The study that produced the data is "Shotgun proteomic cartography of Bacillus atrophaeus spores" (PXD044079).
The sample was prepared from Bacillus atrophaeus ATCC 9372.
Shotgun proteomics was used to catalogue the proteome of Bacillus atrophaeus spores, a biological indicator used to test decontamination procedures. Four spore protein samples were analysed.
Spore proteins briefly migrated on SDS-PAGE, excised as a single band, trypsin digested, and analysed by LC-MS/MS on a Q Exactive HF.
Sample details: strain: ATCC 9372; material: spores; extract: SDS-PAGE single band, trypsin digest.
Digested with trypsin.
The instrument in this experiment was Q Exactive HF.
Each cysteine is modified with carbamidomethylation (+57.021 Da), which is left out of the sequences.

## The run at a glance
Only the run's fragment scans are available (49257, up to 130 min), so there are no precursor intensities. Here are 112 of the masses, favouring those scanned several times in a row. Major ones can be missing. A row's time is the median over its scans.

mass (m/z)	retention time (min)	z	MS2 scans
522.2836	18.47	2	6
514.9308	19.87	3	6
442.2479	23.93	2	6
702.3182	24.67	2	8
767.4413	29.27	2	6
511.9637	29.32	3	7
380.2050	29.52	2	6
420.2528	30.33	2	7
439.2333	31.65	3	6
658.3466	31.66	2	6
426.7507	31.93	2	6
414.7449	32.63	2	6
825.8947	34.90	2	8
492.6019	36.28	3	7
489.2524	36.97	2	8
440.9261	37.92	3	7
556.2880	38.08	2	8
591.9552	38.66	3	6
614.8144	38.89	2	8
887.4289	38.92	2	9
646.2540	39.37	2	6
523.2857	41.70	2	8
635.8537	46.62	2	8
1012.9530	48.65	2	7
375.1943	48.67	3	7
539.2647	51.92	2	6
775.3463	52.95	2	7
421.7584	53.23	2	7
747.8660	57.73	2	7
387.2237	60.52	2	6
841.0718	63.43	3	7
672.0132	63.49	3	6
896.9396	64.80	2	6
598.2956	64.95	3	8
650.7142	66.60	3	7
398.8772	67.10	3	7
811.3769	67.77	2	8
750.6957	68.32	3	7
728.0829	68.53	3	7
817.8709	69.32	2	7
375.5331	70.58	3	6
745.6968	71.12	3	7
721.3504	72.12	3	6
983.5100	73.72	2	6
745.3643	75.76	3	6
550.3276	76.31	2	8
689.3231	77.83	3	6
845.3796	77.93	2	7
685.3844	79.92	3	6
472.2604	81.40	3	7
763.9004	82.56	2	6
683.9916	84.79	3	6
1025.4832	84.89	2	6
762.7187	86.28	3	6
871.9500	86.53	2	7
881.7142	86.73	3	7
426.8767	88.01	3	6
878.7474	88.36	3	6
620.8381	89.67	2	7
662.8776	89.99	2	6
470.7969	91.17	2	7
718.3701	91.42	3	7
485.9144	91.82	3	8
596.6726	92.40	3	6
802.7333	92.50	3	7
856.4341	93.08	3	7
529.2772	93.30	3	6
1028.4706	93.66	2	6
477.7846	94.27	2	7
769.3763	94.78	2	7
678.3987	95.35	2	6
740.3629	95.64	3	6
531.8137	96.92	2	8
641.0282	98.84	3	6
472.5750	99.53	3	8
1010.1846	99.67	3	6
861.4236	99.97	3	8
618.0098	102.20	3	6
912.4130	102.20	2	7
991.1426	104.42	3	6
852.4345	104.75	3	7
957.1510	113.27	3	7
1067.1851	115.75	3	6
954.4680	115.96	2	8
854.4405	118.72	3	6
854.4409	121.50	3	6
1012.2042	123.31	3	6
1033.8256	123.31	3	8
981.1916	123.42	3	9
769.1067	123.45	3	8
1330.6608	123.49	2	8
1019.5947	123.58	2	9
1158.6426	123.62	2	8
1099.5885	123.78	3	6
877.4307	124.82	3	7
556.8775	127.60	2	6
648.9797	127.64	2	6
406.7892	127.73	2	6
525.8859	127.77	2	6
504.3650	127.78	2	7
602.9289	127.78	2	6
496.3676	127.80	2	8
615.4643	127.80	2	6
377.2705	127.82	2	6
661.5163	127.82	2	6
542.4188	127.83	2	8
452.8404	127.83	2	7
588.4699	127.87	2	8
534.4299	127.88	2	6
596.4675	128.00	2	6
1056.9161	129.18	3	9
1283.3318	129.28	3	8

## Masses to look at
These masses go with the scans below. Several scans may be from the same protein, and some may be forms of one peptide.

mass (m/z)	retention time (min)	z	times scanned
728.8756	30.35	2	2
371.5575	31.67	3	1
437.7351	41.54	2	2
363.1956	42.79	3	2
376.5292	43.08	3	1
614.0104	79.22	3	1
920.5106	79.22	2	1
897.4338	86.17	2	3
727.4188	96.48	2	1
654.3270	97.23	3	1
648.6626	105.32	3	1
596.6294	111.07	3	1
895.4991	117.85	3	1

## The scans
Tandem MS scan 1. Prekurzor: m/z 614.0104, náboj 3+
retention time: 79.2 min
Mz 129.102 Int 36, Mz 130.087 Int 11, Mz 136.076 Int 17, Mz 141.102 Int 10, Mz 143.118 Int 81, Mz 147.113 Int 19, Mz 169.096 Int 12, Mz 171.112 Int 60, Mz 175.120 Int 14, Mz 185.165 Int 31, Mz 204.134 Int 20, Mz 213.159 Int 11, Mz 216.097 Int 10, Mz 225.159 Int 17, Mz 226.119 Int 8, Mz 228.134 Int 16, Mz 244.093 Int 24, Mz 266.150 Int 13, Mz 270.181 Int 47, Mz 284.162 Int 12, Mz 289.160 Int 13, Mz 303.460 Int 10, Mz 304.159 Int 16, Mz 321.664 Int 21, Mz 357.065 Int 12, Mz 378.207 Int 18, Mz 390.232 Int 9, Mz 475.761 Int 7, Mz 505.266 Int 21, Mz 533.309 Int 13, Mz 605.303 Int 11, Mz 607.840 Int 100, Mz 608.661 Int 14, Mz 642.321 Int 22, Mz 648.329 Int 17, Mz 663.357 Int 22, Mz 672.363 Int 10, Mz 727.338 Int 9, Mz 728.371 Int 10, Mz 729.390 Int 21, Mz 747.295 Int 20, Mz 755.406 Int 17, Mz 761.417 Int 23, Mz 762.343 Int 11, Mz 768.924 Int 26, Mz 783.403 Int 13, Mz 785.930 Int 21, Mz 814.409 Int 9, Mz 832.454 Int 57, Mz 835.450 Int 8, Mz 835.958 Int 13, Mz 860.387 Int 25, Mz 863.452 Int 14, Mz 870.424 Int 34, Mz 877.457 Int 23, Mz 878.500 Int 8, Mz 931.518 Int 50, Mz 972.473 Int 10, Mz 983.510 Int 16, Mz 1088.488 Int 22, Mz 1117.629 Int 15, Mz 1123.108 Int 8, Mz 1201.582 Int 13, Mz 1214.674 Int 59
Top candidate: GIVLNEPSVVALDKNSGK, 0.99
Protein: Cell shape-determining protein MreB (mreB, A0ABN3ZDS0)
Fragment annotation:
Mz 129.102 Int 36 (y1-H2O), Mz 130.087 Int 11 (y1-NH3), Mz 136.076 Int 17 (unassigned), Mz 141.102 Int 10 (unassigned), Mz 143.118 Int 81 (a2), Mz 147.113 Int 19 (y1), Mz 169.096 Int 12 (unassigned), Mz 171.112 Int 60 (b2), Mz 175.120 Int 14 (unassigned), Mz 185.165 Int 31 (int(IV-CO)), Mz 204.134 Int 20 (y2), Mz 213.159 Int 11 (int(IV)), Mz 216.097 Int 10 (int(NE-CO)), Mz 225.159 Int 17 (unassigned), Mz 226.119 Int 8 (unassigned), Mz 228.134 Int 16 (int(LN)), Mz 244.093 Int 24 (int(NE)), Mz 266.150 Int 13 (int(PSV-H2O)), Mz 270.181 Int 47 (b3), Mz 284.162 Int 12 (int(PSV)), Mz 289.160 Int 13 (unassigned), Mz 303.460 Int 10 (unassigned), Mz 304.159 Int 16 (unassigned), Mz 321.664 Int 21 (unassigned), Mz 357.065 Int 12 (unassigned), Mz 378.207 Int 18 (unassigned), Mz 390.232 Int 9 (unassigned), Mz 475.761 Int 7 (unassigned), Mz 505.266 Int 21 (unassigned), Mz 533.309 Int 13 (y5), Mz 605.303 Int 11 (unassigned), Mz 607.840 Int 100 (y12²⁺), Mz 608.661 Int 14 (unassigned), Mz 642.321 Int 22 (unassigned), Mz 648.329 Int 17 (y6), Mz 663.357 Int 22 (y13-H2O²⁺), Mz 672.363 Int 10 (y13²⁺), Mz 727.338 Int 9 (unassigned), Mz 728.371 Int 10 (unassigned), Mz 729.390 Int 21 (y14²⁺), Mz 747.295 Int 20 (unassigned), Mz 755.406 Int 17 (unassigned), Mz 761.417 Int 23 (y7), Mz 762.343 Int 11 (unassigned), Mz 768.924 Int 26 (unassigned), Mz 783.403 Int 13 (unassigned), Mz 785.930 Int 21 (y15²⁺), Mz 814.409 Int 9 (unassigned), Mz 832.454 Int 57 (y8), Mz 835.450 Int 8 (y16²⁺), Mz 835.958 Int 13 (y16²⁺ isotope), Mz 860.387 Int 25 (unassigned), Mz 863.452 Int 14 (unassigned), Mz 870.424 Int 34 (unassigned), Mz 877.457 Int 23 (unassigned), Mz 878.500 Int 8 (unassigned), Mz 931.518 Int 50 (y9), Mz 972.473 Int 10 (unassigned), Mz 983.510 Int 16 (unassigned), Mz 1088.488 Int 22 (unassigned), Mz 1117.629 Int 15 (y11), Mz 1123.108 Int 8 (unassigned), Mz 1201.582 Int 13 (unassigned), Mz 1214.674 Int 59 (y12)
Probable co-eluting peptide: KDMQDELLDLHDSVGK (3+, m/z 614.97): y4 390.232, y6 642.321, b6 747.295, y7 755.406, b7 860.387, y9 983.510, b9 1088.488, b10 1201.582

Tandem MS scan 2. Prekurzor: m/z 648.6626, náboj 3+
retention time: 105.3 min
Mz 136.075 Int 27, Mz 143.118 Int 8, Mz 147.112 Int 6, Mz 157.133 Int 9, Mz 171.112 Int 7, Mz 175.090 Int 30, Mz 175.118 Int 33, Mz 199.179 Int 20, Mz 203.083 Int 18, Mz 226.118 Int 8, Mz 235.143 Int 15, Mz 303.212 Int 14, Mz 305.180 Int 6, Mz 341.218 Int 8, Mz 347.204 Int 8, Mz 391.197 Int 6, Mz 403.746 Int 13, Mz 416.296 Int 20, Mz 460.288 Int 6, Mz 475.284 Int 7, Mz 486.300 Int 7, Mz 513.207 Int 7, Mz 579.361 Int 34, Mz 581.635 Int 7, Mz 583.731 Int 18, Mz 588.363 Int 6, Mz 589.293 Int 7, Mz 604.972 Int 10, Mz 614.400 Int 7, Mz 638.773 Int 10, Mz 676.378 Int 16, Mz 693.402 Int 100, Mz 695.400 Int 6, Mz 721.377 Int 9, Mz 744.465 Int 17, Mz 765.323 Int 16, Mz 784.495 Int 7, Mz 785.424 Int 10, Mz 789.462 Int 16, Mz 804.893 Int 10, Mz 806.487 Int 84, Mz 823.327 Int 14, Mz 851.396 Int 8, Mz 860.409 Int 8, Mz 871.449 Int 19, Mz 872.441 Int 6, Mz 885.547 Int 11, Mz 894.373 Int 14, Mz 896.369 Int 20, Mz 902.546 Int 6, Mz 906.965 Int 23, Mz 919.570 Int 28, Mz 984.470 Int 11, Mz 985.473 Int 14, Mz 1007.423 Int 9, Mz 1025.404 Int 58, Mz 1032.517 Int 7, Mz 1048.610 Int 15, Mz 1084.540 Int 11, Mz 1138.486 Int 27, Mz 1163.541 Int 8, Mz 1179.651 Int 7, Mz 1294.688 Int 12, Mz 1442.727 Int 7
Top candidate: MAGDKFDMEILNYIKR, 0.99
Protein: Cell shape-determining protein MreB (mreB, A0ABN3ZDS0)
Fragment annotation:
Mz 136.075 Int 27 (imm Y), Mz 143.118 Int 8 (unassigned), Mz 147.112 Int 6 (unassigned), Mz 157.133 Int 9 (unassigned), Mz 171.112 Int 7 (unassigned), Mz 175.090 Int 30 (a2), Mz 175.118 Int 33 (y1), Mz 199.179 Int 20 (unassigned), Mz 203.083 Int 18 (b2), Mz 226.118 Int 8 (unassigned), Mz 235.143 Int 15 (unassigned), Mz 303.212 Int 14 (y2), Mz 305.180 Int 6 (unassigned), Mz 341.218 Int 8 (int(ILN)), Mz 347.204 Int 8 (y5²⁺), Mz 391.197 Int 6 (int(DKF)), Mz 403.746 Int 13 (y6²⁺), Mz 416.296 Int 20 (y3), Mz 460.288 Int 6 (y7²⁺), Mz 475.284 Int 7 (unassigned), Mz 486.300 Int 7 (unassigned), Mz 513.207 Int 7 (b9²⁺), Mz 579.361 Int 34 (y4), Mz 581.635 Int 7 (unassigned), Mz 583.731 Int 18 (unassigned), Mz 588.363 Int 6 (unassigned), Mz 589.293 Int 7 (unassigned), Mz 604.972 Int 10 (unassigned), Mz 614.400 Int 7 (unassigned), Mz 638.773 Int 10 (unassigned), Mz 676.378 Int 16 (y5-NH3), Mz 693.402 Int 100 (y5), Mz 695.400 Int 6 (unassigned), Mz 721.377 Int 9 (y11²⁺), Mz 744.465 Int 17 (unassigned), Mz 765.323 Int 16 (b7), Mz 784.495 Int 7 (unassigned), Mz 785.424 Int 10 (y12²⁺), Mz 789.462 Int 16 (y6-NH3), Mz 804.893 Int 10 (unassigned), Mz 806.487 Int 84 (y6), Mz 823.327 Int 14 (unassigned), Mz 851.396 Int 8 (unassigned), Mz 860.409 Int 8 (unassigned), Mz 871.449 Int 19 (y14²⁺), Mz 872.441 Int 6 (unassigned), Mz 885.547 Int 11 (unassigned), Mz 894.373 Int 14 (unassigned), Mz 896.369 Int 20 (b8), Mz 902.546 Int 6 (y7-NH3), Mz 906.965 Int 23 (y15²⁺), Mz 919.570 Int 28 (y7), Mz 984.470 Int 11 (unassigned), Mz 985.473 Int 14 (unassigned), Mz 1007.423 Int 9 (unassigned), Mz 1025.404 Int 58 (b9), Mz 1032.517 Int 7 (unassigned), Mz 1048.610 Int 15 (y8), Mz 1084.540 Int 11 (unassigned), Mz 1138.486 Int 27 (b10), Mz 1163.541 Int 8 (unassigned), Mz 1179.651 Int 7 (y9), Mz 1294.688 Int 12 (y10), Mz 1442.727 Int 7 (unassigned)

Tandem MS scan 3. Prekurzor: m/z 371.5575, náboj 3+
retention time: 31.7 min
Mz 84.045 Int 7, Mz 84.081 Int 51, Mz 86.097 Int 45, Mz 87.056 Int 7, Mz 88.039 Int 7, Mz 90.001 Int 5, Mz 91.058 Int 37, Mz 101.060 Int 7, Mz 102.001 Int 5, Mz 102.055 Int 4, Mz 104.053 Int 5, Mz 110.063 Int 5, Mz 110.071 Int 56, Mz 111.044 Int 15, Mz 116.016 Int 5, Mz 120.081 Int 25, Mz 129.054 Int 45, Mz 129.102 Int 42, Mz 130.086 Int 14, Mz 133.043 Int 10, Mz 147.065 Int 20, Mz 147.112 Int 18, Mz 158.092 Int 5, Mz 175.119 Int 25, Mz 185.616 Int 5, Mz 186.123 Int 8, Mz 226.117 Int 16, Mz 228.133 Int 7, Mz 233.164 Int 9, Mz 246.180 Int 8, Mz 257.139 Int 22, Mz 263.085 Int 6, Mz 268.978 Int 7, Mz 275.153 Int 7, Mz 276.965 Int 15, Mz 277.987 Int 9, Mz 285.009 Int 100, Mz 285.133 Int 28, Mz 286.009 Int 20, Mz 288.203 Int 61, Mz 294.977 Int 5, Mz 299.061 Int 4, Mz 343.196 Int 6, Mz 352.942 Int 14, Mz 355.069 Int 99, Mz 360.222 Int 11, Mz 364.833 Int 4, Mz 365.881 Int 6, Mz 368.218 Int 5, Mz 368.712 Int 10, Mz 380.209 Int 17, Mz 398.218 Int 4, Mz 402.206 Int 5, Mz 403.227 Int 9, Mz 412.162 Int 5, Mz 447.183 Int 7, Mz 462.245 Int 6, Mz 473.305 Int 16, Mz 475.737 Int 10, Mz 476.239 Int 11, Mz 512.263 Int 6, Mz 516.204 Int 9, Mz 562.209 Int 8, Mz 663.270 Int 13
Top candidate: HFINKLNVK, 0.99
Protein: Cell shape-determining protein MreB (mreB, A0ABN3ZDS0)
Fragment annotation:
Mz 84.045 Int 7 (unassigned), Mz 84.081 Int 51 (imm K-NH3), Mz 86.097 Int 45 (imm L/I), Mz 87.056 Int 7 (imm N), Mz 88.039 Int 7 (unassigned), Mz 90.001 Int 5 (unassigned), Mz 91.058 Int 37 (unassigned), Mz 101.060 Int 7 (unassigned), Mz 102.001 Int 5 (unassigned), Mz 102.055 Int 4 (unassigned), Mz 104.053 Int 5 (unassigned), Mz 110.063 Int 5 (unassigned), Mz 110.071 Int 56 (imm H), Mz 111.044 Int 15 (unassigned), Mz 116.016 Int 5 (unassigned), Mz 120.081 Int 25 (imm F), Mz 129.054 Int 45 (unassigned), Mz 129.102 Int 42 (y1-H2O), Mz 130.086 Int 14 (y1-NH3), Mz 133.043 Int 10 (unassigned), Mz 147.065 Int 20 (unassigned), Mz 147.112 Int 18 (y1), Mz 158.092 Int 5 (unassigned), Mz 175.119 Int 25 (unassigned), Mz 185.616 Int 5 (unassigned), Mz 186.123 Int 8 (unassigned), Mz 226.117 Int 16 (unassigned), Mz 228.133 Int 7 (unassigned), Mz 233.164 Int 9 (unassigned), Mz 246.180 Int 8 (y2), Mz 257.139 Int 22 (a2), Mz 263.085 Int 6 (unassigned), Mz 268.978 Int 7 (unassigned), Mz 275.153 Int 7 (unassigned), Mz 276.965 Int 15 (unassigned), Mz 277.987 Int 9 (unassigned), Mz 285.009 Int 100 (unassigned), Mz 285.133 Int 28 (b2), Mz 286.009 Int 20 (unassigned), Mz 288.203 Int 61 (unassigned), Mz 294.977 Int 5 (unassigned), Mz 299.061 Int 4 (unassigned), Mz 343.196 Int 6 (y3-NH3), Mz 352.942 Int 14 (unassigned), Mz 355.069 Int 99 (unassigned), Mz 360.222 Int 11 (y3), Mz 364.833 Int 4 (unassigned), Mz 365.881 Int 6 (precursor-NH3³⁺), Mz 368.218 Int 5 (b6-H2O²⁺), Mz 368.712 Int 10 (b6-NH3²⁺), Mz 380.209 Int 17 (b3-H2O), Mz 398.218 Int 4 (b3), Mz 402.206 Int 5 (unassigned), Mz 403.227 Int 9 (unassigned), Mz 412.162 Int 5 (unassigned), Mz 447.183 Int 7 (unassigned), Mz 462.245 Int 6 (unassigned), Mz 473.305 Int 16 (y4), Mz 475.737 Int 10 (unassigned), Mz 476.239 Int 11 (unassigned), Mz 512.263 Int 6 (b4), Mz 516.204 Int 9 (unassigned), Mz 562.209 Int 8 (unassigned), Mz 663.270 Int 13 (unassigned)

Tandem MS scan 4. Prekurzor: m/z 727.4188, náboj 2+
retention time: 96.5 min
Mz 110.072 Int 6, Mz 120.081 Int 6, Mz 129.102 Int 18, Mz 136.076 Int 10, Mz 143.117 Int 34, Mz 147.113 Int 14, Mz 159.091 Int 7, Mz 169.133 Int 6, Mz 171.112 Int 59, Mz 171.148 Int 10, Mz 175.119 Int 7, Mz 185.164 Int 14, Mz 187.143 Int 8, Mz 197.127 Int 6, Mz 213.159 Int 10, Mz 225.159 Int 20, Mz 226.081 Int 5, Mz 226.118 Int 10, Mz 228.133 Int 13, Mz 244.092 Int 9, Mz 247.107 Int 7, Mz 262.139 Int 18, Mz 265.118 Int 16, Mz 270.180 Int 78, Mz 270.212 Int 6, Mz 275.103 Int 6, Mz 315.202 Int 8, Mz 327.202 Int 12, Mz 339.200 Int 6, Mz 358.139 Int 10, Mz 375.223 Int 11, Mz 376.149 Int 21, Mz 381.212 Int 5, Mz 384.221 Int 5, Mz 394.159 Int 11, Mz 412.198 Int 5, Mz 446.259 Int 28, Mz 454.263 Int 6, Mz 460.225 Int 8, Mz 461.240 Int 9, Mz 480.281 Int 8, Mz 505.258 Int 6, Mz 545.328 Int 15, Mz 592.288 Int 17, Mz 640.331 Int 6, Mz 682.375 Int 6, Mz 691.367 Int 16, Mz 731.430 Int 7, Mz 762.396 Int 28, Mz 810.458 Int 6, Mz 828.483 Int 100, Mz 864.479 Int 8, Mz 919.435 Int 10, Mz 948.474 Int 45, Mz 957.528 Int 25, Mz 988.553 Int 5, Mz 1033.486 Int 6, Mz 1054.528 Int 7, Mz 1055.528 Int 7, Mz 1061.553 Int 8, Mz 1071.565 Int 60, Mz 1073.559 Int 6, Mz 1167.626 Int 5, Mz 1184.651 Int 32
Relative to scan 1, this peptide measures about 386.19 Da lighter. The peaks in common include scan 1's b2, b3 and y1. Shifted by that mass: that scan's y6 to 262.139 (y2 here), y7 to 375.223 (y3 here), y8 to 446.259 (y4 here), y9 to 545.328 (y5 here), y11 to 731.430 (y7 here).
Top candidate: GIVLNEPSVVALDK, 0.99
Protein: Cell shape-determining protein MreB (mreB, A0ABN3ZDS0)
Fragment annotation:
Mz 110.072 Int 6 (unassigned), Mz 120.081 Int 6 (unassigned), Mz 129.102 Int 18 (y1-H2O), Mz 136.076 Int 10 (unassigned), Mz 143.117 Int 34 (a2), Mz 147.113 Int 14 (y1), Mz 159.091 Int 7 (unassigned), Mz 169.133 Int 6 (unassigned), Mz 171.112 Int 59 (b2), Mz 171.148 Int 10 (unassigned), Mz 175.119 Int 7 (unassigned), Mz 185.164 Int 14 (int(IV-CO)), Mz 187.143 Int 8 (unassigned), Mz 197.127 Int 6 (unassigned), Mz 213.159 Int 10 (int(IV)), Mz 225.159 Int 20 (unassigned), Mz 226.081 Int 5 (int(NE-H2O)), Mz 226.118 Int 10 (unassigned), Mz 228.133 Int 13 (int(LN)), Mz 244.092 Int 9 (int(NE)), Mz 247.107 Int 7 (unassigned), Mz 262.139 Int 18 (y2), Mz 265.118 Int 16 (unassigned), Mz 270.180 Int 78 (b3), Mz 270.212 Int 6 (unassigned), Mz 275.103 Int 6 (unassigned), Mz 315.202 Int 8 (unassigned), Mz 327.202 Int 12 (int(VLN)), Mz 339.200 Int 6 (unassigned), Mz 358.139 Int 10 (unassigned), Mz 375.223 Int 11 (y3), Mz 376.149 Int 21 (unassigned), Mz 381.212 Int 5 (unassigned), Mz 384.221 Int 5 (unassigned), Mz 394.159 Int 11 (unassigned), Mz 412.198 Int 5 (unassigned), Mz 446.259 Int 28 (y4), Mz 454.263 Int 6 (int(PSVVA)), Mz 460.225 Int 8 (unassigned), Mz 461.240 Int 9 (unassigned), Mz 480.281 Int 8 (b5-NH3), Mz 505.258 Int 6 (unassigned), Mz 545.328 Int 15 (y5), Mz 592.288 Int 17 (unassigned), Mz 640.331 Int 6 (unassigned), Mz 682.375 Int 6 (unassigned), Mz 691.367 Int 16 (unassigned), Mz 731.430 Int 7 (y7), Mz 762.396 Int 28 (unassigned), Mz 810.458 Int 6 (unassigned), Mz 828.483 Int 100 (y8), Mz 864.479 Int 8 (unassigned), Mz 919.435 Int 10 (unassigned), Mz 948.474 Int 45 (unassigned), Mz 957.528 Int 25 (y9), Mz 988.553 Int 5 (unassigned), Mz 1033.486 Int 6 (unassigned), Mz 1054.528 Int 7 (unassigned), Mz 1055.528 Int 7 (unassigned), Mz 1061.553 Int 8 (unassigned), Mz 1071.565 Int 60 (y10), Mz 1073.559 Int 6 (unassigned), Mz 1167.626 Int 5 (y11-NH3), Mz 1184.651 Int 32 (y11)

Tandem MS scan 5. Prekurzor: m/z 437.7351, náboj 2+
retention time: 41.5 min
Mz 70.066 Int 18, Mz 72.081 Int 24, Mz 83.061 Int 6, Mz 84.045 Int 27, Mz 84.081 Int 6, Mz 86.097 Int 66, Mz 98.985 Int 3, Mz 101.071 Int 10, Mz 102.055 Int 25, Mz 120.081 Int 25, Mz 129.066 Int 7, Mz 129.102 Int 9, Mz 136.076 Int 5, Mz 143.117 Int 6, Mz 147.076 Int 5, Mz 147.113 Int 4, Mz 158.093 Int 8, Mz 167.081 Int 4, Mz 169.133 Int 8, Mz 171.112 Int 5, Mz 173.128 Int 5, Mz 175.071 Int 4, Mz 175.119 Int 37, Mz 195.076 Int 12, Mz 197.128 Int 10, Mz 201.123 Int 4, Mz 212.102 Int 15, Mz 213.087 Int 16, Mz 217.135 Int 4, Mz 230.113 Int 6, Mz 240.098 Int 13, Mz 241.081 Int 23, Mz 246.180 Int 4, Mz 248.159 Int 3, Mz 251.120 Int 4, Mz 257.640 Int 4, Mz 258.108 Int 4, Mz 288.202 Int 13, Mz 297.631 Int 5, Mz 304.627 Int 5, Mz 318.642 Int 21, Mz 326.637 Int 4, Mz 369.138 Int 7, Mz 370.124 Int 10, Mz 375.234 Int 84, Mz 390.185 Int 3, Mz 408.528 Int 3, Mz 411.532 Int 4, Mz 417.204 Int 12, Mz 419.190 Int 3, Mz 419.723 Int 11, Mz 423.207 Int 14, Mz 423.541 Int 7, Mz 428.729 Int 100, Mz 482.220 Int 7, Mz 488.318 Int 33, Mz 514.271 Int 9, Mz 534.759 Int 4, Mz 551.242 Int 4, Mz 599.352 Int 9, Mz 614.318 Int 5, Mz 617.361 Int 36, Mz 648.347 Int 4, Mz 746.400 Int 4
Top candidate: QEEISIR, 0.99
Protein: Cell shape-determining protein MreB (mreB, A0ABN3ZDS0)
Fragment annotation:
Mz 70.066 Int 18 (unassigned), Mz 72.081 Int 24 (unassigned), Mz 83.061 Int 6 (unassigned), Mz 84.045 Int 27 (imm E-H2O), Mz 84.081 Int 6 (unassigned), Mz 86.097 Int 66 (imm L/I), Mz 98.985 Int 3 (unassigned), Mz 101.071 Int 10 (a1), Mz 102.055 Int 25 (imm E), Mz 120.081 Int 25 (unassigned), Mz 129.066 Int 7 (unassigned), Mz 129.102 Int 9 (unassigned), Mz 136.076 Int 5 (unassigned), Mz 143.117 Int 6 (unassigned), Mz 147.076 Int 5 (unassigned), Mz 147.113 Int 4 (unassigned), Mz 158.093 Int 8 (y1-NH3), Mz 167.081 Int 4 (unassigned), Mz 169.133 Int 8 (unassigned), Mz 171.112 Int 5 (unassigned), Mz 173.128 Int 5 (int(IS-CO)), Mz 175.071 Int 4 (unassigned), Mz 175.119 Int 37 (y1), Mz 195.076 Int 12 (unassigned), Mz 197.128 Int 10 (unassigned), Mz 201.123 Int 4 (int(IS)), Mz 212.102 Int 15 (unassigned), Mz 213.087 Int 16 (unassigned), Mz 217.135 Int 4 (unassigned), Mz 230.113 Int 6 (a2), Mz 240.098 Int 13 (b2-H2O), Mz 241.081 Int 23 (b2-NH3), Mz 246.180 Int 4 (unassigned), Mz 248.159 Int 3 (unassigned), Mz 251.120 Int 4 (unassigned), Mz 257.640 Int 4 (unassigned), Mz 258.108 Int 4 (b2), Mz 288.202 Int 13 (y2), Mz 297.631 Int 5 (unassigned), Mz 304.627 Int 5 (unassigned), Mz 318.642 Int 21 (unassigned), Mz 326.637 Int 4 (unassigned), Mz 369.138 Int 7 (b3-H2O), Mz 370.124 Int 10 (b3-NH3), Mz 375.234 Int 84 (y3), Mz 390.185 Int 3 (unassigned), Mz 408.528 Int 3 (unassigned), Mz 411.532 Int 4 (unassigned), Mz 417.204 Int 12 (unassigned), Mz 419.190 Int 3 (unassigned), Mz 419.723 Int 11 (unassigned), Mz 423.207 Int 14 (unassigned), Mz 423.541 Int 7 (unassigned), Mz 428.729 Int 100 (precursor-H2O²⁺), Mz 482.220 Int 7 (b4-H2O), Mz 488.318 Int 33 (y4), Mz 514.271 Int 9 (unassigned), Mz 534.759 Int 4 (unassigned), Mz 551.242 Int 4 (unassigned), Mz 599.352 Int 9 (y5-H2O), Mz 614.318 Int 5 (unassigned), Mz 617.361 Int 36 (y5), Mz 648.347 Int 4 (unassigned), Mz 746.400 Int 4 (y6)

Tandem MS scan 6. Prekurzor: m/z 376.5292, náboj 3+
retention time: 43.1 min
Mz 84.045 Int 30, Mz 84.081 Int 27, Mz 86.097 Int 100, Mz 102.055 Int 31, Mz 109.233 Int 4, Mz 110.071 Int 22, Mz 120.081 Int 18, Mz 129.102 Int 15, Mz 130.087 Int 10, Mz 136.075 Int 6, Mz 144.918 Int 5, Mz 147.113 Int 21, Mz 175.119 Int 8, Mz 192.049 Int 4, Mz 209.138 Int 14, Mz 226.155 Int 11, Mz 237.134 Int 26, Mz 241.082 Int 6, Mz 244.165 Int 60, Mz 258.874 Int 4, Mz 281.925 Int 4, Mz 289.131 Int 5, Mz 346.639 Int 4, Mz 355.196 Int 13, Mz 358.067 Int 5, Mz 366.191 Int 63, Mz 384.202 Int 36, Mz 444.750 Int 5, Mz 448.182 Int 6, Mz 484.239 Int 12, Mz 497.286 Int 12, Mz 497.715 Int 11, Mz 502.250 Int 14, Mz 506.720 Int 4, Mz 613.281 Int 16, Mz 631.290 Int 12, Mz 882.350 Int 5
Top candidate: HVFLEEEPK, 0.99
Protein: Cell shape-determining protein MreB (mreB, A0ABN3ZDS0)
Fragment annotation:
Mz 84.045 Int 30 (imm E-H2O), Mz 84.081 Int 27 (imm K-NH3), Mz 86.097 Int 100 (imm L/I), Mz 102.055 Int 31 (imm E), Mz 109.233 Int 4 (unassigned), Mz 110.071 Int 22 (imm H), Mz 120.081 Int 18 (imm F), Mz 129.102 Int 15 (y1-H2O), Mz 130.087 Int 10 (y1-NH3), Mz 136.075 Int 6 (unassigned), Mz 144.918 Int 5 (unassigned), Mz 147.113 Int 21 (y1), Mz 175.119 Int 8 (unassigned), Mz 192.049 Int 4 (unassigned), Mz 209.138 Int 14 (a2), Mz 226.155 Int 11 (y2-H2O), Mz 237.134 Int 26 (b2), Mz 241.082 Int 6 (unassigned), Mz 244.165 Int 60 (y2), Mz 258.874 Int 4 (unassigned), Mz 281.925 Int 4 (unassigned), Mz 289.131 Int 5 (unassigned), Mz 346.639 Int 4 (unassigned), Mz 355.196 Int 13 (y3-H2O), Mz 358.067 Int 5 (unassigned), Mz 366.191 Int 63 (b3-H2O), Mz 384.202 Int 36 (b3), Mz 444.750 Int 5 (unassigned), Mz 448.182 Int 6 (unassigned), Mz 484.239 Int 12 (y4-H2O), Mz 497.286 Int 12 (b4), Mz 497.715 Int 11 (unassigned), Mz 502.250 Int 14 (y4), Mz 506.720 Int 4 (unassigned), Mz 613.281 Int 16 (y5-H2O), Mz 631.290 Int 12 (y5), Mz 882.350 Int 5 (unassigned)

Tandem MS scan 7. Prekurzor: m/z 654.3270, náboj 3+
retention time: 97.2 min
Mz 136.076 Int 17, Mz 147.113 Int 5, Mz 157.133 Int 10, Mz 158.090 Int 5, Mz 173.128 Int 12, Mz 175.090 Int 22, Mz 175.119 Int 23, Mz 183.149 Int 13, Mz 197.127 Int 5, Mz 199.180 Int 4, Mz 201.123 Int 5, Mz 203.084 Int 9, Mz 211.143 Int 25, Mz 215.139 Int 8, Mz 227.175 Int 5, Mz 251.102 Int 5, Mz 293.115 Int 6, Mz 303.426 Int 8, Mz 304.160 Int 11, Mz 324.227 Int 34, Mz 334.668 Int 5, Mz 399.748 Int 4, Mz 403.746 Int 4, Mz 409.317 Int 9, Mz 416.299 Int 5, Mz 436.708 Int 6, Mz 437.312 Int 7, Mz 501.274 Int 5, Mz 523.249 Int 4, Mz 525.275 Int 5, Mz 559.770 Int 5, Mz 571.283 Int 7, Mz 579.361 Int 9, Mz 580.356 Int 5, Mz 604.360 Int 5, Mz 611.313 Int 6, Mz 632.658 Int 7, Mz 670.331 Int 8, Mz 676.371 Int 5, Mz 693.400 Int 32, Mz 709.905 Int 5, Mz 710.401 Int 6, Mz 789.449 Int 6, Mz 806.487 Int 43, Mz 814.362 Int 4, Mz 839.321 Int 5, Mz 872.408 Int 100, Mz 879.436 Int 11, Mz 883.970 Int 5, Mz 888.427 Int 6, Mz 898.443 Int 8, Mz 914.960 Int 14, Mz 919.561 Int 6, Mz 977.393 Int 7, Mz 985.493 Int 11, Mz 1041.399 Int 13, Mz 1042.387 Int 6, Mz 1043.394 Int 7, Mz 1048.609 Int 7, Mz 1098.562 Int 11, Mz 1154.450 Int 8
Top candidate: MAGDKFDM[Oxidation]EILNYIKR with an M+1 precursor, 0.99
Protein: Cell shape-determining protein MreB (mreB, A0ABN3ZDS0)
Fragment annotation:
Mz 136.076 Int 17 (imm Y), Mz 147.113 Int 5 (unassigned), Mz 157.133 Int 10 (unassigned), Mz 158.090 Int 5 (y1-NH3), Mz 173.128 Int 12 (unassigned), Mz 175.090 Int 22 (a2), Mz 175.119 Int 23 (y1), Mz 183.149 Int 13 (unassigned), Mz 197.127 Int 5 (unassigned), Mz 199.180 Int 4 (unassigned), Mz 201.123 Int 5 (unassigned), Mz 203.084 Int 9 (b2), Mz 211.143 Int 25 (unassigned), Mz 215.139 Int 8 (unassigned), Mz 227.175 Int 5 (unassigned), Mz 251.102 Int 5 (unassigned), Mz 293.115 Int 6 (unassigned), Mz 303.426 Int 8 (unassigned), Mz 304.160 Int 11 (unassigned), Mz 324.227 Int 34 (unassigned), Mz 334.668 Int 5 (unassigned), Mz 399.748 Int 4 (unassigned), Mz 403.746 Int 4 (y6²⁺), Mz 409.317 Int 9 (unassigned), Mz 416.299 Int 5 (y3), Mz 436.708 Int 6 (unassigned), Mz 437.312 Int 7 (unassigned), Mz 501.274 Int 5 (unassigned), Mz 523.249 Int 4 (unassigned), Mz 525.275 Int 5 (unassigned), Mz 559.770 Int 5 (unassigned), Mz 571.283 Int 7 (unassigned), Mz 579.361 Int 9 (y4), Mz 580.356 Int 5 (unassigned), Mz 604.360 Int 5 (unassigned), Mz 611.313 Int 6 (unassigned), Mz 632.658 Int 7 (precursor-CH4SO³⁺), Mz 670.331 Int 8 (unassigned), Mz 676.371 Int 5 (y5-NH3), Mz 693.400 Int 32 (y5), Mz 709.905 Int 5 (unassigned), Mz 710.401 Int 6 (unassigned), Mz 789.449 Int 6 (y6-NH3), Mz 806.487 Int 43 (y6), Mz 814.362 Int 4 (unassigned), Mz 839.321 Int 5 (unassigned), Mz 872.408 Int 100 (unassigned), Mz 879.436 Int 11 (y14²⁺), Mz 883.970 Int 5 (unassigned), Mz 888.427 Int 6 (unassigned), Mz 898.443 Int 8 (unassigned), Mz 914.960 Int 14 (y15²⁺), Mz 919.561 Int 6 (y7), Mz 977.393 Int 7 (b9-CH4SO), Mz 985.493 Int 11 (unassigned), Mz 1041.399 Int 13 (b9), Mz 1042.387 Int 6 (unassigned), Mz 1043.394 Int 7 (unassigned), Mz 1048.609 Int 7 (y8), Mz 1098.562 Int 11 (unassigned), Mz 1154.450 Int 8 (unassigned)

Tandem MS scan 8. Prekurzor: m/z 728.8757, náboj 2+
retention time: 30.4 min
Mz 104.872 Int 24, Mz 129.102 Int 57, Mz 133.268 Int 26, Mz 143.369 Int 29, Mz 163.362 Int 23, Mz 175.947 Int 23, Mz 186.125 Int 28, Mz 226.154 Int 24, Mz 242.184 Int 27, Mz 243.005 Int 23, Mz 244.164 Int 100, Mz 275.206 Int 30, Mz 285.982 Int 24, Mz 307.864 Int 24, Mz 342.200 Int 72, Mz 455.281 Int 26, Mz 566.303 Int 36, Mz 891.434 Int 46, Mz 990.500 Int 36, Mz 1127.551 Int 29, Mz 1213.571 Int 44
Top candidate: SGGKHVFLEEEPK, 0.90
Protein: Cell shape-determining protein MreB (mreB, A0ABN3ZDS0)
Fragment annotation:
Mz 104.872 Int 24 (unassigned), Mz 129.102 Int 57 (y1-H2O), Mz 133.268 Int 26 (unassigned), Mz 143.369 Int 29 (unassigned), Mz 163.362 Int 23 (unassigned), Mz 175.947 Int 23 (unassigned), Mz 186.125 Int 28 (unassigned), Mz 226.154 Int 24 (y2-H2O), Mz 242.184 Int 27 (unassigned), Mz 243.005 Int 23 (unassigned), Mz 244.164 Int 100 (y2), Mz 275.206 Int 30 (unassigned), Mz 285.982 Int 24 (unassigned), Mz 307.864 Int 24 (unassigned), Mz 342.200 Int 72 (unassigned), Mz 455.281 Int 26 (unassigned), Mz 566.303 Int 36 (b6), Mz 891.434 Int 46 (y7), Mz 990.500 Int 36 (y8), Mz 1127.551 Int 29 (y9), Mz 1213.571 Int 44 (b11)

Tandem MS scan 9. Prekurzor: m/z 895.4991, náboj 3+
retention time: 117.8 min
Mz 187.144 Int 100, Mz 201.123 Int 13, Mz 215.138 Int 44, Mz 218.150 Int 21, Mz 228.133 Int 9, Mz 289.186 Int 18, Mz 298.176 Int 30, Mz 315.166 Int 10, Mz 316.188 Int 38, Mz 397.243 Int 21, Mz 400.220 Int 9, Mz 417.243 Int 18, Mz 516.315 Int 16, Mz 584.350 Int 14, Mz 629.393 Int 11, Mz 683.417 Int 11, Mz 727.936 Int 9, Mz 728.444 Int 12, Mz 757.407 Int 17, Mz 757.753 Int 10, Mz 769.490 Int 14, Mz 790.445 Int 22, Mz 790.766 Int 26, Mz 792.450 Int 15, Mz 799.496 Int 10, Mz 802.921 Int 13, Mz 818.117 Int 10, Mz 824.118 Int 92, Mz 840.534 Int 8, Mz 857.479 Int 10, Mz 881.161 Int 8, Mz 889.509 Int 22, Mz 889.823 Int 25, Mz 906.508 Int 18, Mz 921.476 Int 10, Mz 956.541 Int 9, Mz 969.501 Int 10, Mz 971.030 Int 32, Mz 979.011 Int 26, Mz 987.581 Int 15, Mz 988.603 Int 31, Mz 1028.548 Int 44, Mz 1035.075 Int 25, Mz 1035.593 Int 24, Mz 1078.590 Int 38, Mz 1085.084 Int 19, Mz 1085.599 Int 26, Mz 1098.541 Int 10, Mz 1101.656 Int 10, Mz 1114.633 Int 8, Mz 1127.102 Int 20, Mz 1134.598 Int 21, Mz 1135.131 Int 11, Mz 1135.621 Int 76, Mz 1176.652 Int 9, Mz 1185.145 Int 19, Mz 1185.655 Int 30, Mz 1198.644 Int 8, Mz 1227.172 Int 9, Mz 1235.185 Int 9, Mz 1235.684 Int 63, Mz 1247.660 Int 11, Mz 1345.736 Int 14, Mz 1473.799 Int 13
Top candidate: TITVNSKEVEEALRESVAVIVQAAK, 0.99
Protein: Cell shape-determining protein MreB (mreB, A0ABN3ZDS0)
Fragment annotation:
Mz 187.144 Int 100 (a2), Mz 201.123 Int 13 (y2-NH3), Mz 215.138 Int 44 (b2), Mz 218.150 Int 21 (y2), Mz 228.133 Int 9 (int(VQ)), Mz 289.186 Int 18 (y3), Mz 298.176 Int 30 (b3-H2O), Mz 315.166 Int 10 (int(TVN)), Mz 316.188 Int 38 (b3), Mz 397.243 Int 21 (b4-H2O), Mz 400.220 Int 9 (y4-NH3), Mz 417.243 Int 18 (y4), Mz 516.315 Int 16 (y5), Mz 584.350 Int 14 (unassigned), Mz 629.393 Int 11 (y6), Mz 683.417 Int 11 (y13-H2O²⁺), Mz 727.936 Int 9 (y14²⁺), Mz 728.444 Int 12 (unassigned), Mz 757.407 Int 17 (unassigned), Mz 757.753 Int 10 (unassigned), Mz 769.490 Int 14 (unassigned), Mz 790.445 Int 22 (unassigned), Mz 790.766 Int 26 (unassigned), Mz 792.450 Int 15 (y15²⁺), Mz 799.496 Int 10 (y8), Mz 802.921 Int 13 (unassigned), Mz 818.117 Int 10 (unassigned), Mz 824.118 Int 92 (y23³⁺), Mz 840.534 Int 8 (unassigned), Mz 857.479 Int 10 (unassigned), Mz 881.161 Int 8 (unassigned), Mz 889.509 Int 22 (unassigned), Mz 889.823 Int 25 (precursor-NH3³⁺), Mz 906.508 Int 18 (y17²⁺), Mz 921.476 Int 10 (unassigned), Mz 956.541 Int 9 (unassigned), Mz 969.501 Int 10 (unassigned), Mz 971.030 Int 32 (y18²⁺), Mz 979.011 Int 26 (b18²⁺), Mz 987.581 Int 15 (unassigned), Mz 988.603 Int 31 (unassigned), Mz 1028.548 Int 44 (b19²⁺), Mz 1035.075 Int 25 (y19²⁺), Mz 1035.593 Int 24 (unassigned), Mz 1078.590 Int 38 (y20²⁺), Mz 1085.084 Int 19 (b20²⁺), Mz 1085.599 Int 26 (unassigned), Mz 1098.541 Int 10 (unassigned), Mz 1101.656 Int 10 (unassigned), Mz 1114.633 Int 8 (y11), Mz 1127.102 Int 20 (y21-NH3²⁺), Mz 1134.598 Int 21 (unassigned), Mz 1135.131 Int 11 (unassigned), Mz 1135.621 Int 76 (y21²⁺), Mz 1176.652 Int 9 (y22-NH3²⁺), Mz 1185.145 Int 19 (y22²⁺), Mz 1185.655 Int 30 (y22²⁺ isotope), Mz 1198.644 Int 8 (b22²⁺), Mz 1227.172 Int 9 (y23-NH3²⁺), Mz 1235.185 Int 9 (unassigned), Mz 1235.684 Int 63 (y23²⁺), Mz 1247.660 Int 11 (unassigned), Mz 1345.736 Int 14 (unassigned), Mz 1473.799 Int 13 (unassigned)

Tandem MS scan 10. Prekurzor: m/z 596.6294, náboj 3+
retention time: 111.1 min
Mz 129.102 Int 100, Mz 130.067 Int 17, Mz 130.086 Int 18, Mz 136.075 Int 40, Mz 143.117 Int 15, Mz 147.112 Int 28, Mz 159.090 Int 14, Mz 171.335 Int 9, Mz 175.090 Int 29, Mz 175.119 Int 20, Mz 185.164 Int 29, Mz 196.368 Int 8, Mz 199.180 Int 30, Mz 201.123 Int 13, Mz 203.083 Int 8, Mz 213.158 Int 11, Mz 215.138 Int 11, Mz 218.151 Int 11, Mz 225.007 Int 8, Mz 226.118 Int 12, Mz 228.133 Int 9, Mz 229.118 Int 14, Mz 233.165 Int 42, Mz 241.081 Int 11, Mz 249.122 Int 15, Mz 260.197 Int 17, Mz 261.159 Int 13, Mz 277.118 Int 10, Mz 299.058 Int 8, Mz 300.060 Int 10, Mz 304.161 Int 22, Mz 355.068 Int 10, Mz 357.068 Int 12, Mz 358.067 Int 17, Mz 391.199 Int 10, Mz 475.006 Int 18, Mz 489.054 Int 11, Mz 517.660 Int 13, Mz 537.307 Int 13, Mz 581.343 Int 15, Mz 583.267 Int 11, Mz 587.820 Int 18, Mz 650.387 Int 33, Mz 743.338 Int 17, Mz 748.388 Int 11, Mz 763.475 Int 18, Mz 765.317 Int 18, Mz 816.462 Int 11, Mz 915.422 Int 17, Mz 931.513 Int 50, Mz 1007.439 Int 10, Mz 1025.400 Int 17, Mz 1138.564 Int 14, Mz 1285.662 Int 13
Compared with scan 2, this peptide measures about 156.10 Da lighter. The peaks in common include scan 2's b2, b7 and b9. Shifted by that mass: that scan's y2 to 147.112 (y1 here), y3 to 260.197 (y2 here), y5 to 537.307 (y4 here), y6 to 650.387 (y5 here), y7 to 763.475 (y6 here).
Top candidate: MAGDKFDMEILNYIK, 0.99
Protein: Cell shape-determining protein MreB (mreB, A0ABN3ZDS0)
Fragment annotation:
Mz 129.102 Int 100 (y1-H2O), Mz 130.067 Int 17 (unassigned), Mz 130.086 Int 18 (y1-NH3), Mz 136.075 Int 40 (imm Y), Mz 143.117 Int 15 (unassigned), Mz 147.112 Int 28 (y1), Mz 159.090 Int 14 (unassigned), Mz 171.335 Int 9 (unassigned), Mz 175.090 Int 29 (a2), Mz 175.119 Int 20 (unassigned), Mz 185.164 Int 29 (unassigned), Mz 196.368 Int 8 (unassigned), Mz 199.180 Int 30 (unassigned), Mz 201.123 Int 13 (unassigned), Mz 203.083 Int 8 (b2), Mz 213.158 Int 11 (unassigned), Mz 215.138 Int 11 (unassigned), Mz 218.151 Int 11 (unassigned), Mz 225.007 Int 8 (unassigned), Mz 226.118 Int 12 (unassigned), Mz 228.133 Int 9 (unassigned), Mz 229.118 Int 14 (unassigned), Mz 233.165 Int 42 (unassigned), Mz 241.081 Int 11 (unassigned), Mz 249.122 Int 15 (unassigned), Mz 260.197 Int 17 (y2), Mz 261.159 Int 13 (unassigned), Mz 277.118 Int 10 (unassigned), Mz 299.058 Int 8 (unassigned), Mz 300.060 Int 10 (unassigned), Mz 304.161 Int 22 (unassigned), Mz 355.068 Int 10 (unassigned), Mz 357.068 Int 12 (unassigned), Mz 358.067 Int 17 (unassigned), Mz 391.199 Int 10 (int(DKF)), Mz 475.006 Int 18 (unassigned), Mz 489.054 Int 11 (unassigned), Mz 517.660 Int 13 (unassigned), Mz 537.307 Int 13 (y4), Mz 581.343 Int 15 (unassigned), Mz 583.267 Int 11 (unassigned), Mz 587.820 Int 18 (unassigned), Mz 650.387 Int 33 (y5), Mz 743.338 Int 17 (unassigned), Mz 748.388 Int 11 (unassigned), Mz 763.475 Int 18 (y6), Mz 765.317 Int 18 (b7), Mz 816.462 Int 11 (unassigned), Mz 915.422 Int 17 (unassigned), Mz 931.513 Int 50 (unassigned), Mz 1007.439 Int 10 (unassigned), Mz 1025.400 Int 17 (b9), Mz 1138.564 Int 14 (y9), Mz 1285.662 Int 13 (y10)

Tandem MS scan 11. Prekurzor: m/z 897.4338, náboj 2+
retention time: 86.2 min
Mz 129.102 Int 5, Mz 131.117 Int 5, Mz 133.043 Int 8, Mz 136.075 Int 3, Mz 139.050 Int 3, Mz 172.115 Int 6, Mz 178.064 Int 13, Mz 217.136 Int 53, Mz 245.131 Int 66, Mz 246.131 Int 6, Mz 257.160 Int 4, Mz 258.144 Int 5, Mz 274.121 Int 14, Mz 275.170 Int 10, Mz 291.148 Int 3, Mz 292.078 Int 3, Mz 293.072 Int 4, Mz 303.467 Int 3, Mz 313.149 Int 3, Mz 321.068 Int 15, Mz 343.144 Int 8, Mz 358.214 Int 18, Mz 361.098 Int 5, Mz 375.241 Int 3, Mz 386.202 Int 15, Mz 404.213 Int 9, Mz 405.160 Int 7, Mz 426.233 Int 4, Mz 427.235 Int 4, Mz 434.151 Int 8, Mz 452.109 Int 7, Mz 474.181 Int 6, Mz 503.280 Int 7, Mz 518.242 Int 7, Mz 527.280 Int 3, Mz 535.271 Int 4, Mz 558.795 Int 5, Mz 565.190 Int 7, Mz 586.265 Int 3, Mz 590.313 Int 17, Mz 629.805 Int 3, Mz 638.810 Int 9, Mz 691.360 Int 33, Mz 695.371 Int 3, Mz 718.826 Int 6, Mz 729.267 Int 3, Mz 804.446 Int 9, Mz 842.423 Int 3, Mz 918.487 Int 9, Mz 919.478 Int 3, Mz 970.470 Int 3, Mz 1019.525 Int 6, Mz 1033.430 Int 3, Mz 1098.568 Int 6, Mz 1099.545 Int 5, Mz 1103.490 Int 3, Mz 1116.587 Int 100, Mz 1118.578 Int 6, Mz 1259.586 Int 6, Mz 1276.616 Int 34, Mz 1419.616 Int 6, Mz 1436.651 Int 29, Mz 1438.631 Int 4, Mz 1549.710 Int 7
Top candidate: MLICCPTNITSVEQK, 0.99
Protein: Cell shape-determining protein MreB (mreB, A0ABN3ZDS0)
Fragment annotation:
Mz 129.102 Int 5 (y1-H2O), Mz 131.117 Int 5 (unassigned), Mz 133.043 Int 8 (imm C(cam)), Mz 136.075 Int 3 (unassigned), Mz 139.050 Int 3 (unassigned), Mz 172.115 Int 6 (unassigned), Mz 178.064 Int 13 (unassigned), Mz 217.136 Int 53 (a2), Mz 245.131 Int 66 (b2), Mz 246.131 Int 6 (unassigned), Mz 257.160 Int 4 (y2-H2O), Mz 258.144 Int 5 (y2-NH3), Mz 274.121 Int 14 (int(IC)), Mz 275.170 Int 10 (y2), Mz 291.148 Int 3 (unassigned), Mz 292.078 Int 3 (unassigned), Mz 293.072 Int 4 (int(CC-CO)), Mz 303.467 Int 3 (unassigned), Mz 313.149 Int 3 (int(PTN)), Mz 321.068 Int 15 (int(CC)), Mz 343.144 Int 8 (unassigned), Mz 358.214 Int 18 (b3), Mz 361.098 Int 5 (unassigned), Mz 375.241 Int 3 (unassigned), Mz 386.202 Int 15 (y3-H2O), Mz 404.213 Int 9 (y3), Mz 405.160 Int 7 (unassigned), Mz 426.233 Int 4 (int(PTNI)), Mz 427.235 Int 4 (unassigned), Mz 434.151 Int 8 (int(ICC)), Mz 452.109 Int 7 (unassigned), Mz 474.181 Int 6 (unassigned), Mz 503.280 Int 7 (y4), Mz 518.242 Int 7 (b4), Mz 527.280 Int 3 (int(PTNIT)), Mz 535.271 Int 4 (unassigned), Mz 558.795 Int 5 (y10²⁺), Mz 565.190 Int 7 (unassigned), Mz 586.265 Int 3 (unassigned), Mz 590.313 Int 17 (y5), Mz 629.805 Int 3 (y11-H2O²⁺), Mz 638.810 Int 9 (y11²⁺), Mz 691.360 Int 33 (y6), Mz 695.371 Int 3 (unassigned), Mz 718.826 Int 6 (y12²⁺), Mz 729.267 Int 3 (unassigned), Mz 804.446 Int 9 (y7), Mz 842.423 Int 3 (unassigned), Mz 918.487 Int 9 (y8), Mz 919.478 Int 3 (unassigned), Mz 970.470 Int 3 (unassigned), Mz 1019.525 Int 6 (y9), Mz 1033.430 Int 3 (unassigned), Mz 1098.568 Int 6 (y10-H2O), Mz 1099.545 Int 5 (unassigned), Mz 1103.490 Int 3 (b9), Mz 1116.587 Int 100 (y10), Mz 1118.578 Int 6 (unassigned), Mz 1259.586 Int 6 (y11-NH3), Mz 1276.616 Int 34 (y11), Mz 1419.616 Int 6 (y12-NH3), Mz 1436.651 Int 29 (y12), Mz 1438.631 Int 4 (unassigned), Mz 1549.710 Int 7 (unassigned)

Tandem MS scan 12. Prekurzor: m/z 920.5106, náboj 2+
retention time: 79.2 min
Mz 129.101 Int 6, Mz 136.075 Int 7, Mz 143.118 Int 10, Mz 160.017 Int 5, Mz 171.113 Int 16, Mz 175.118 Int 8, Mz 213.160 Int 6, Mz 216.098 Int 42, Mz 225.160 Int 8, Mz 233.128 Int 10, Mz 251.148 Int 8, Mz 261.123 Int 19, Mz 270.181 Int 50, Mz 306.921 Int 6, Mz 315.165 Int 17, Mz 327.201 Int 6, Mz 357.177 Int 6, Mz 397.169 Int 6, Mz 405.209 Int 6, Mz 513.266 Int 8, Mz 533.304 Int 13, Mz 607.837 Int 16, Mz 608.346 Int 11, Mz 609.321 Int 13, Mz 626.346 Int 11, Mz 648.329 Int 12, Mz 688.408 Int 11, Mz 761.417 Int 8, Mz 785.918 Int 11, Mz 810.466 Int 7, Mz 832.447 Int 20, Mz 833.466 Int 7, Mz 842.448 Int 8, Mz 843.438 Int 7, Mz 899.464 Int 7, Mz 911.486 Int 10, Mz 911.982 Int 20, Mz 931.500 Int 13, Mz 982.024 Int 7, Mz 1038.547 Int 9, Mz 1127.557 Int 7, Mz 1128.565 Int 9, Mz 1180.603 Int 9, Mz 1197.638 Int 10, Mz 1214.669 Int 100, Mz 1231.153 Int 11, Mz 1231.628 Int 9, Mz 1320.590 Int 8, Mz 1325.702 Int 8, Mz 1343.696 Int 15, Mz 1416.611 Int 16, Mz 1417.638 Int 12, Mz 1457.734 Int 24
The same neutral mass as scan 1, at another charge and at about the same time. Shared peaks include that scan's b3, y5, y6, y7, y8, y12, y12²⁺ and y15²⁺.
Top candidate: GIVLNEPSVVALDKNSGK, 0.99
Protein: Cell shape-determining protein MreB (mreB, A0ABN3ZDS0)
Fragment annotation:
Mz 129.101 Int 6 (y1-H2O), Mz 136.075 Int 7 (unassigned), Mz 143.118 Int 10 (a2), Mz 160.017 Int 5 (unassigned), Mz 171.113 Int 16 (b2), Mz 175.118 Int 8 (unassigned), Mz 213.160 Int 6 (int(IV)), Mz 216.098 Int 42 (unassigned), Mz 225.160 Int 8 (unassigned), Mz 233.128 Int 10 (unassigned), Mz 251.148 Int 8 (unassigned), Mz 261.123 Int 19 (unassigned), Mz 270.181 Int 50 (b3), Mz 306.921 Int 6 (unassigned), Mz 315.165 Int 17 (unassigned), Mz 327.201 Int 6 (int(VLN)), Mz 357.177 Int 6 (int(LNE)), Mz 397.169 Int 6 (unassigned), Mz 405.209 Int 6 (y4), Mz 513.266 Int 8 (unassigned), Mz 533.304 Int 13 (y5), Mz 607.837 Int 16 (y12²⁺), Mz 608.346 Int 11 (b6-H2O), Mz 609.321 Int 13 (b6-NH3), Mz 626.346 Int 11 (b6), Mz 648.329 Int 12 (y6), Mz 688.408 Int 11 (unassigned), Mz 761.417 Int 8 (y7), Mz 785.918 Int 11 (y15²⁺), Mz 810.466 Int 7 (unassigned), Mz 832.447 Int 20 (y8), Mz 833.466 Int 7 (unassigned), Mz 842.448 Int 8 (unassigned), Mz 843.438 Int 7 (unassigned), Mz 899.464 Int 7 (unassigned), Mz 911.486 Int 10 (unassigned), Mz 911.982 Int 20 (precursor-NH3²⁺), Mz 931.500 Int 13 (unassigned), Mz 982.024 Int 7 (unassigned), Mz 1038.547 Int 9 (unassigned), Mz 1127.557 Int 7 (unassigned), Mz 1128.565 Int 9 (unassigned), Mz 1180.603 Int 9 (unassigned), Mz 1197.638 Int 10 (y12-NH3), Mz 1214.669 Int 100 (y12), Mz 1231.153 Int 11 (unassigned), Mz 1231.628 Int 9 (unassigned), Mz 1320.590 Int 8 (unassigned), Mz 1325.702 Int 8 (y13-H2O), Mz 1343.696 Int 15 (y13), Mz 1416.611 Int 16 (unassigned), Mz 1417.638 Int 12 (unassigned), Mz 1457.734 Int 24 (y14)

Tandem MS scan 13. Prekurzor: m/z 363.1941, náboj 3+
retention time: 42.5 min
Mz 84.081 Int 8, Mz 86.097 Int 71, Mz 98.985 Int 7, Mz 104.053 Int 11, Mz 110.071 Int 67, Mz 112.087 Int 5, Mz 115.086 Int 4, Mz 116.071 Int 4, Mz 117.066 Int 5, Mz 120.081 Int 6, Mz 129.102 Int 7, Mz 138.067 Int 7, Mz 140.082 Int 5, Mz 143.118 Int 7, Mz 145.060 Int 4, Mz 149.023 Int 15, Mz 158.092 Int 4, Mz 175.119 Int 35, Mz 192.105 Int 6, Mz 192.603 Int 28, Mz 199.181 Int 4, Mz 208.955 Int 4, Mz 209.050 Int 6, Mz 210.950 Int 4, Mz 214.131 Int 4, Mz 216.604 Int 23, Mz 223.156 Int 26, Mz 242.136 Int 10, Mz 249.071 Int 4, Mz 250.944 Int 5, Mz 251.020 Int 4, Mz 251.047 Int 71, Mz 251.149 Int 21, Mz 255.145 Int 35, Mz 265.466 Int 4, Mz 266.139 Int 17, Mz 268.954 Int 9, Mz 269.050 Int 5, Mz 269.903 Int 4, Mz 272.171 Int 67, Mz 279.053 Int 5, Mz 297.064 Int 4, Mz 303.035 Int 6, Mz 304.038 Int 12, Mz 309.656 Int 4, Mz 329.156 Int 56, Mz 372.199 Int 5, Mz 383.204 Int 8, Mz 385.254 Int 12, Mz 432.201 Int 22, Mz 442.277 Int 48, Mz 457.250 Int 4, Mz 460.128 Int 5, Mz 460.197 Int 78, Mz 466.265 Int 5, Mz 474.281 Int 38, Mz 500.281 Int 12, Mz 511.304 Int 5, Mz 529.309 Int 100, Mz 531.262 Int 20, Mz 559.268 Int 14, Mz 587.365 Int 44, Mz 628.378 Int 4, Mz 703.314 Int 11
Top candidate: GRDMVSGLPR, 0.99
Protein: Cell shape-determining protein MreB (mreB, A0ABN3ZDS0)
Fragment annotation:
Mz 84.081 Int 8 (unassigned), Mz 86.097 Int 71 (imm L/I), Mz 98.985 Int 7 (unassigned), Mz 104.053 Int 11 (imm M), Mz 110.071 Int 67 (unassigned), Mz 112.087 Int 5 (imm R-NH3), Mz 115.086 Int 4 (unassigned), Mz 116.071 Int 4 (unassigned), Mz 117.066 Int 5 (int(SG-CO)), Mz 120.081 Int 6 (unassigned), Mz 129.102 Int 7 (unassigned), Mz 138.067 Int 7 (unassigned), Mz 140.082 Int 5 (unassigned), Mz 143.118 Int 7 (unassigned), Mz 145.060 Int 4 (int(SG)), Mz 149.023 Int 15 (unassigned), Mz 158.092 Int 4 (y1-NH3), Mz 175.119 Int 35 (y1), Mz 192.105 Int 6 (unassigned), Mz 192.603 Int 28 (unassigned), Mz 199.181 Int 4 (unassigned), Mz 208.955 Int 4 (unassigned), Mz 209.050 Int 6 (unassigned), Mz 210.950 Int 4 (unassigned), Mz 214.131 Int 4 (b2), Mz 216.604 Int 23 (unassigned), Mz 223.156 Int 26 (unassigned), Mz 242.136 Int 10 (unassigned), Mz 249.071 Int 4 (unassigned), Mz 250.944 Int 5 (unassigned), Mz 251.020 Int 4 (unassigned), Mz 251.047 Int 71 (unassigned), Mz 251.149 Int 21 (unassigned), Mz 255.145 Int 35 (y2-NH3), Mz 265.466 Int 4 (unassigned), Mz 266.139 Int 17 (unassigned), Mz 268.954 Int 9 (unassigned), Mz 269.050 Int 5 (unassigned), Mz 269.903 Int 4 (unassigned), Mz 272.171 Int 67 (y2), Mz 279.053 Int 5 (unassigned), Mz 297.064 Int 4 (unassigned), Mz 303.035 Int 6 (unassigned), Mz 304.038 Int 12 (unassigned), Mz 309.656 Int 4 (unassigned), Mz 329.156 Int 56 (b3), Mz 372.199 Int 5 (unassigned), Mz 383.204 Int 8 (unassigned), Mz 385.254 Int 12 (y3), Mz 432.201 Int 22 (a4), Mz 442.277 Int 48 (y4), Mz 457.250 Int 4 (unassigned), Mz 460.128 Int 5 (unassigned), Mz 460.197 Int 78 (b4), Mz 466.265 Int 5 (unassigned), Mz 474.281 Int 38 (unassigned), Mz 500.281 Int 12 (unassigned), Mz 511.304 Int 5 (unassigned), Mz 529.309 Int 100 (y5), Mz 531.262 Int 20 (unassigned), Mz 559.268 Int 14 (b5), Mz 587.365 Int 44 (unassigned), Mz 628.378 Int 4 (y6), Mz 703.314 Int 11 (b7)

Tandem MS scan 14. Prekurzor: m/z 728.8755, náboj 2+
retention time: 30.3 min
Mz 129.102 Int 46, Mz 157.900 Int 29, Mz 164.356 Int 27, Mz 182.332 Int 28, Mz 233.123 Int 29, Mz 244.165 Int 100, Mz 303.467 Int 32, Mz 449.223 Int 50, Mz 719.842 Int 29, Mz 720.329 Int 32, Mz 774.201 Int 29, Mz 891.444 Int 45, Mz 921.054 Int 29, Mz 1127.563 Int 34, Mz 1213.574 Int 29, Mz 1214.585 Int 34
Same precursor as scan 8 and at about the same time. The peaks in common include that scan's b11, y2, y7 and y9.
Top candidate: SGGKHVFLEEEPK, 0.90
Protein: Cell shape-determining protein MreB (mreB, A0ABN3ZDS0)
Fragment annotation:
Mz 129.102 Int 46 (y1-H2O), Mz 157.900 Int 29 (unassigned), Mz 164.356 Int 27 (unassigned), Mz 182.332 Int 28 (unassigned), Mz 233.123 Int 29 (unassigned), Mz 244.165 Int 100 (y2), Mz 303.467 Int 32 (unassigned), Mz 449.223 Int 50 (b5-H2O), Mz 719.842 Int 29 (unassigned), Mz 720.329 Int 32 (unassigned), Mz 774.201 Int 29 (unassigned), Mz 891.444 Int 45 (y7), Mz 921.054 Int 29 (unassigned), Mz 1127.563 Int 34 (y9), Mz 1213.574 Int 29 (b11), Mz 1214.585 Int 34 (b11 isotope)

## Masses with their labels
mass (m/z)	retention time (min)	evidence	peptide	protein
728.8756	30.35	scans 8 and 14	SGGKHVFLEEEPK	mreB
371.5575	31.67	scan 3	HFINKLNVK	mreB
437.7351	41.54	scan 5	QEEISIR	mreB
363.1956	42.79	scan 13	GRDMVSGLPR	mreB
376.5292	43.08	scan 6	HVFLEEEPK	mreB
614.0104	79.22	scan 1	GIVLNEPSVVALDKNSGK	mreB
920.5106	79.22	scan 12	GIVLNEPSVVALDKNSGK	mreB
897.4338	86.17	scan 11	MLICCPTNITSVEQK	mreB
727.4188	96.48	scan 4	GIVLNEPSVVALDK	mreB
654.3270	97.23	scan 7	MAGDKFDM[Oxidation]EILNYIKR with an M+1 precursor	mreB
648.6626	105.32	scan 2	MAGDKFDMEILNYIKR	mreB
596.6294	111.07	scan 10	MAGDKFDMEILNYIK	mreB
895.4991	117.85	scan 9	TITVNSKEVEEALRESVAVIVQAAK	mreB

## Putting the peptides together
- Scans 1, 2, 3, 4, 5, 6, 7, 8, 9, 10, 11, 12, 13 and 14: 11 peptides of Cell shape-determining protein MreB (mreB, A0ABN3ZDS0). These scans cover residues 23-40, 82-90, 98-112, 121-133, 177-192 and 219-260 of its 333 residues.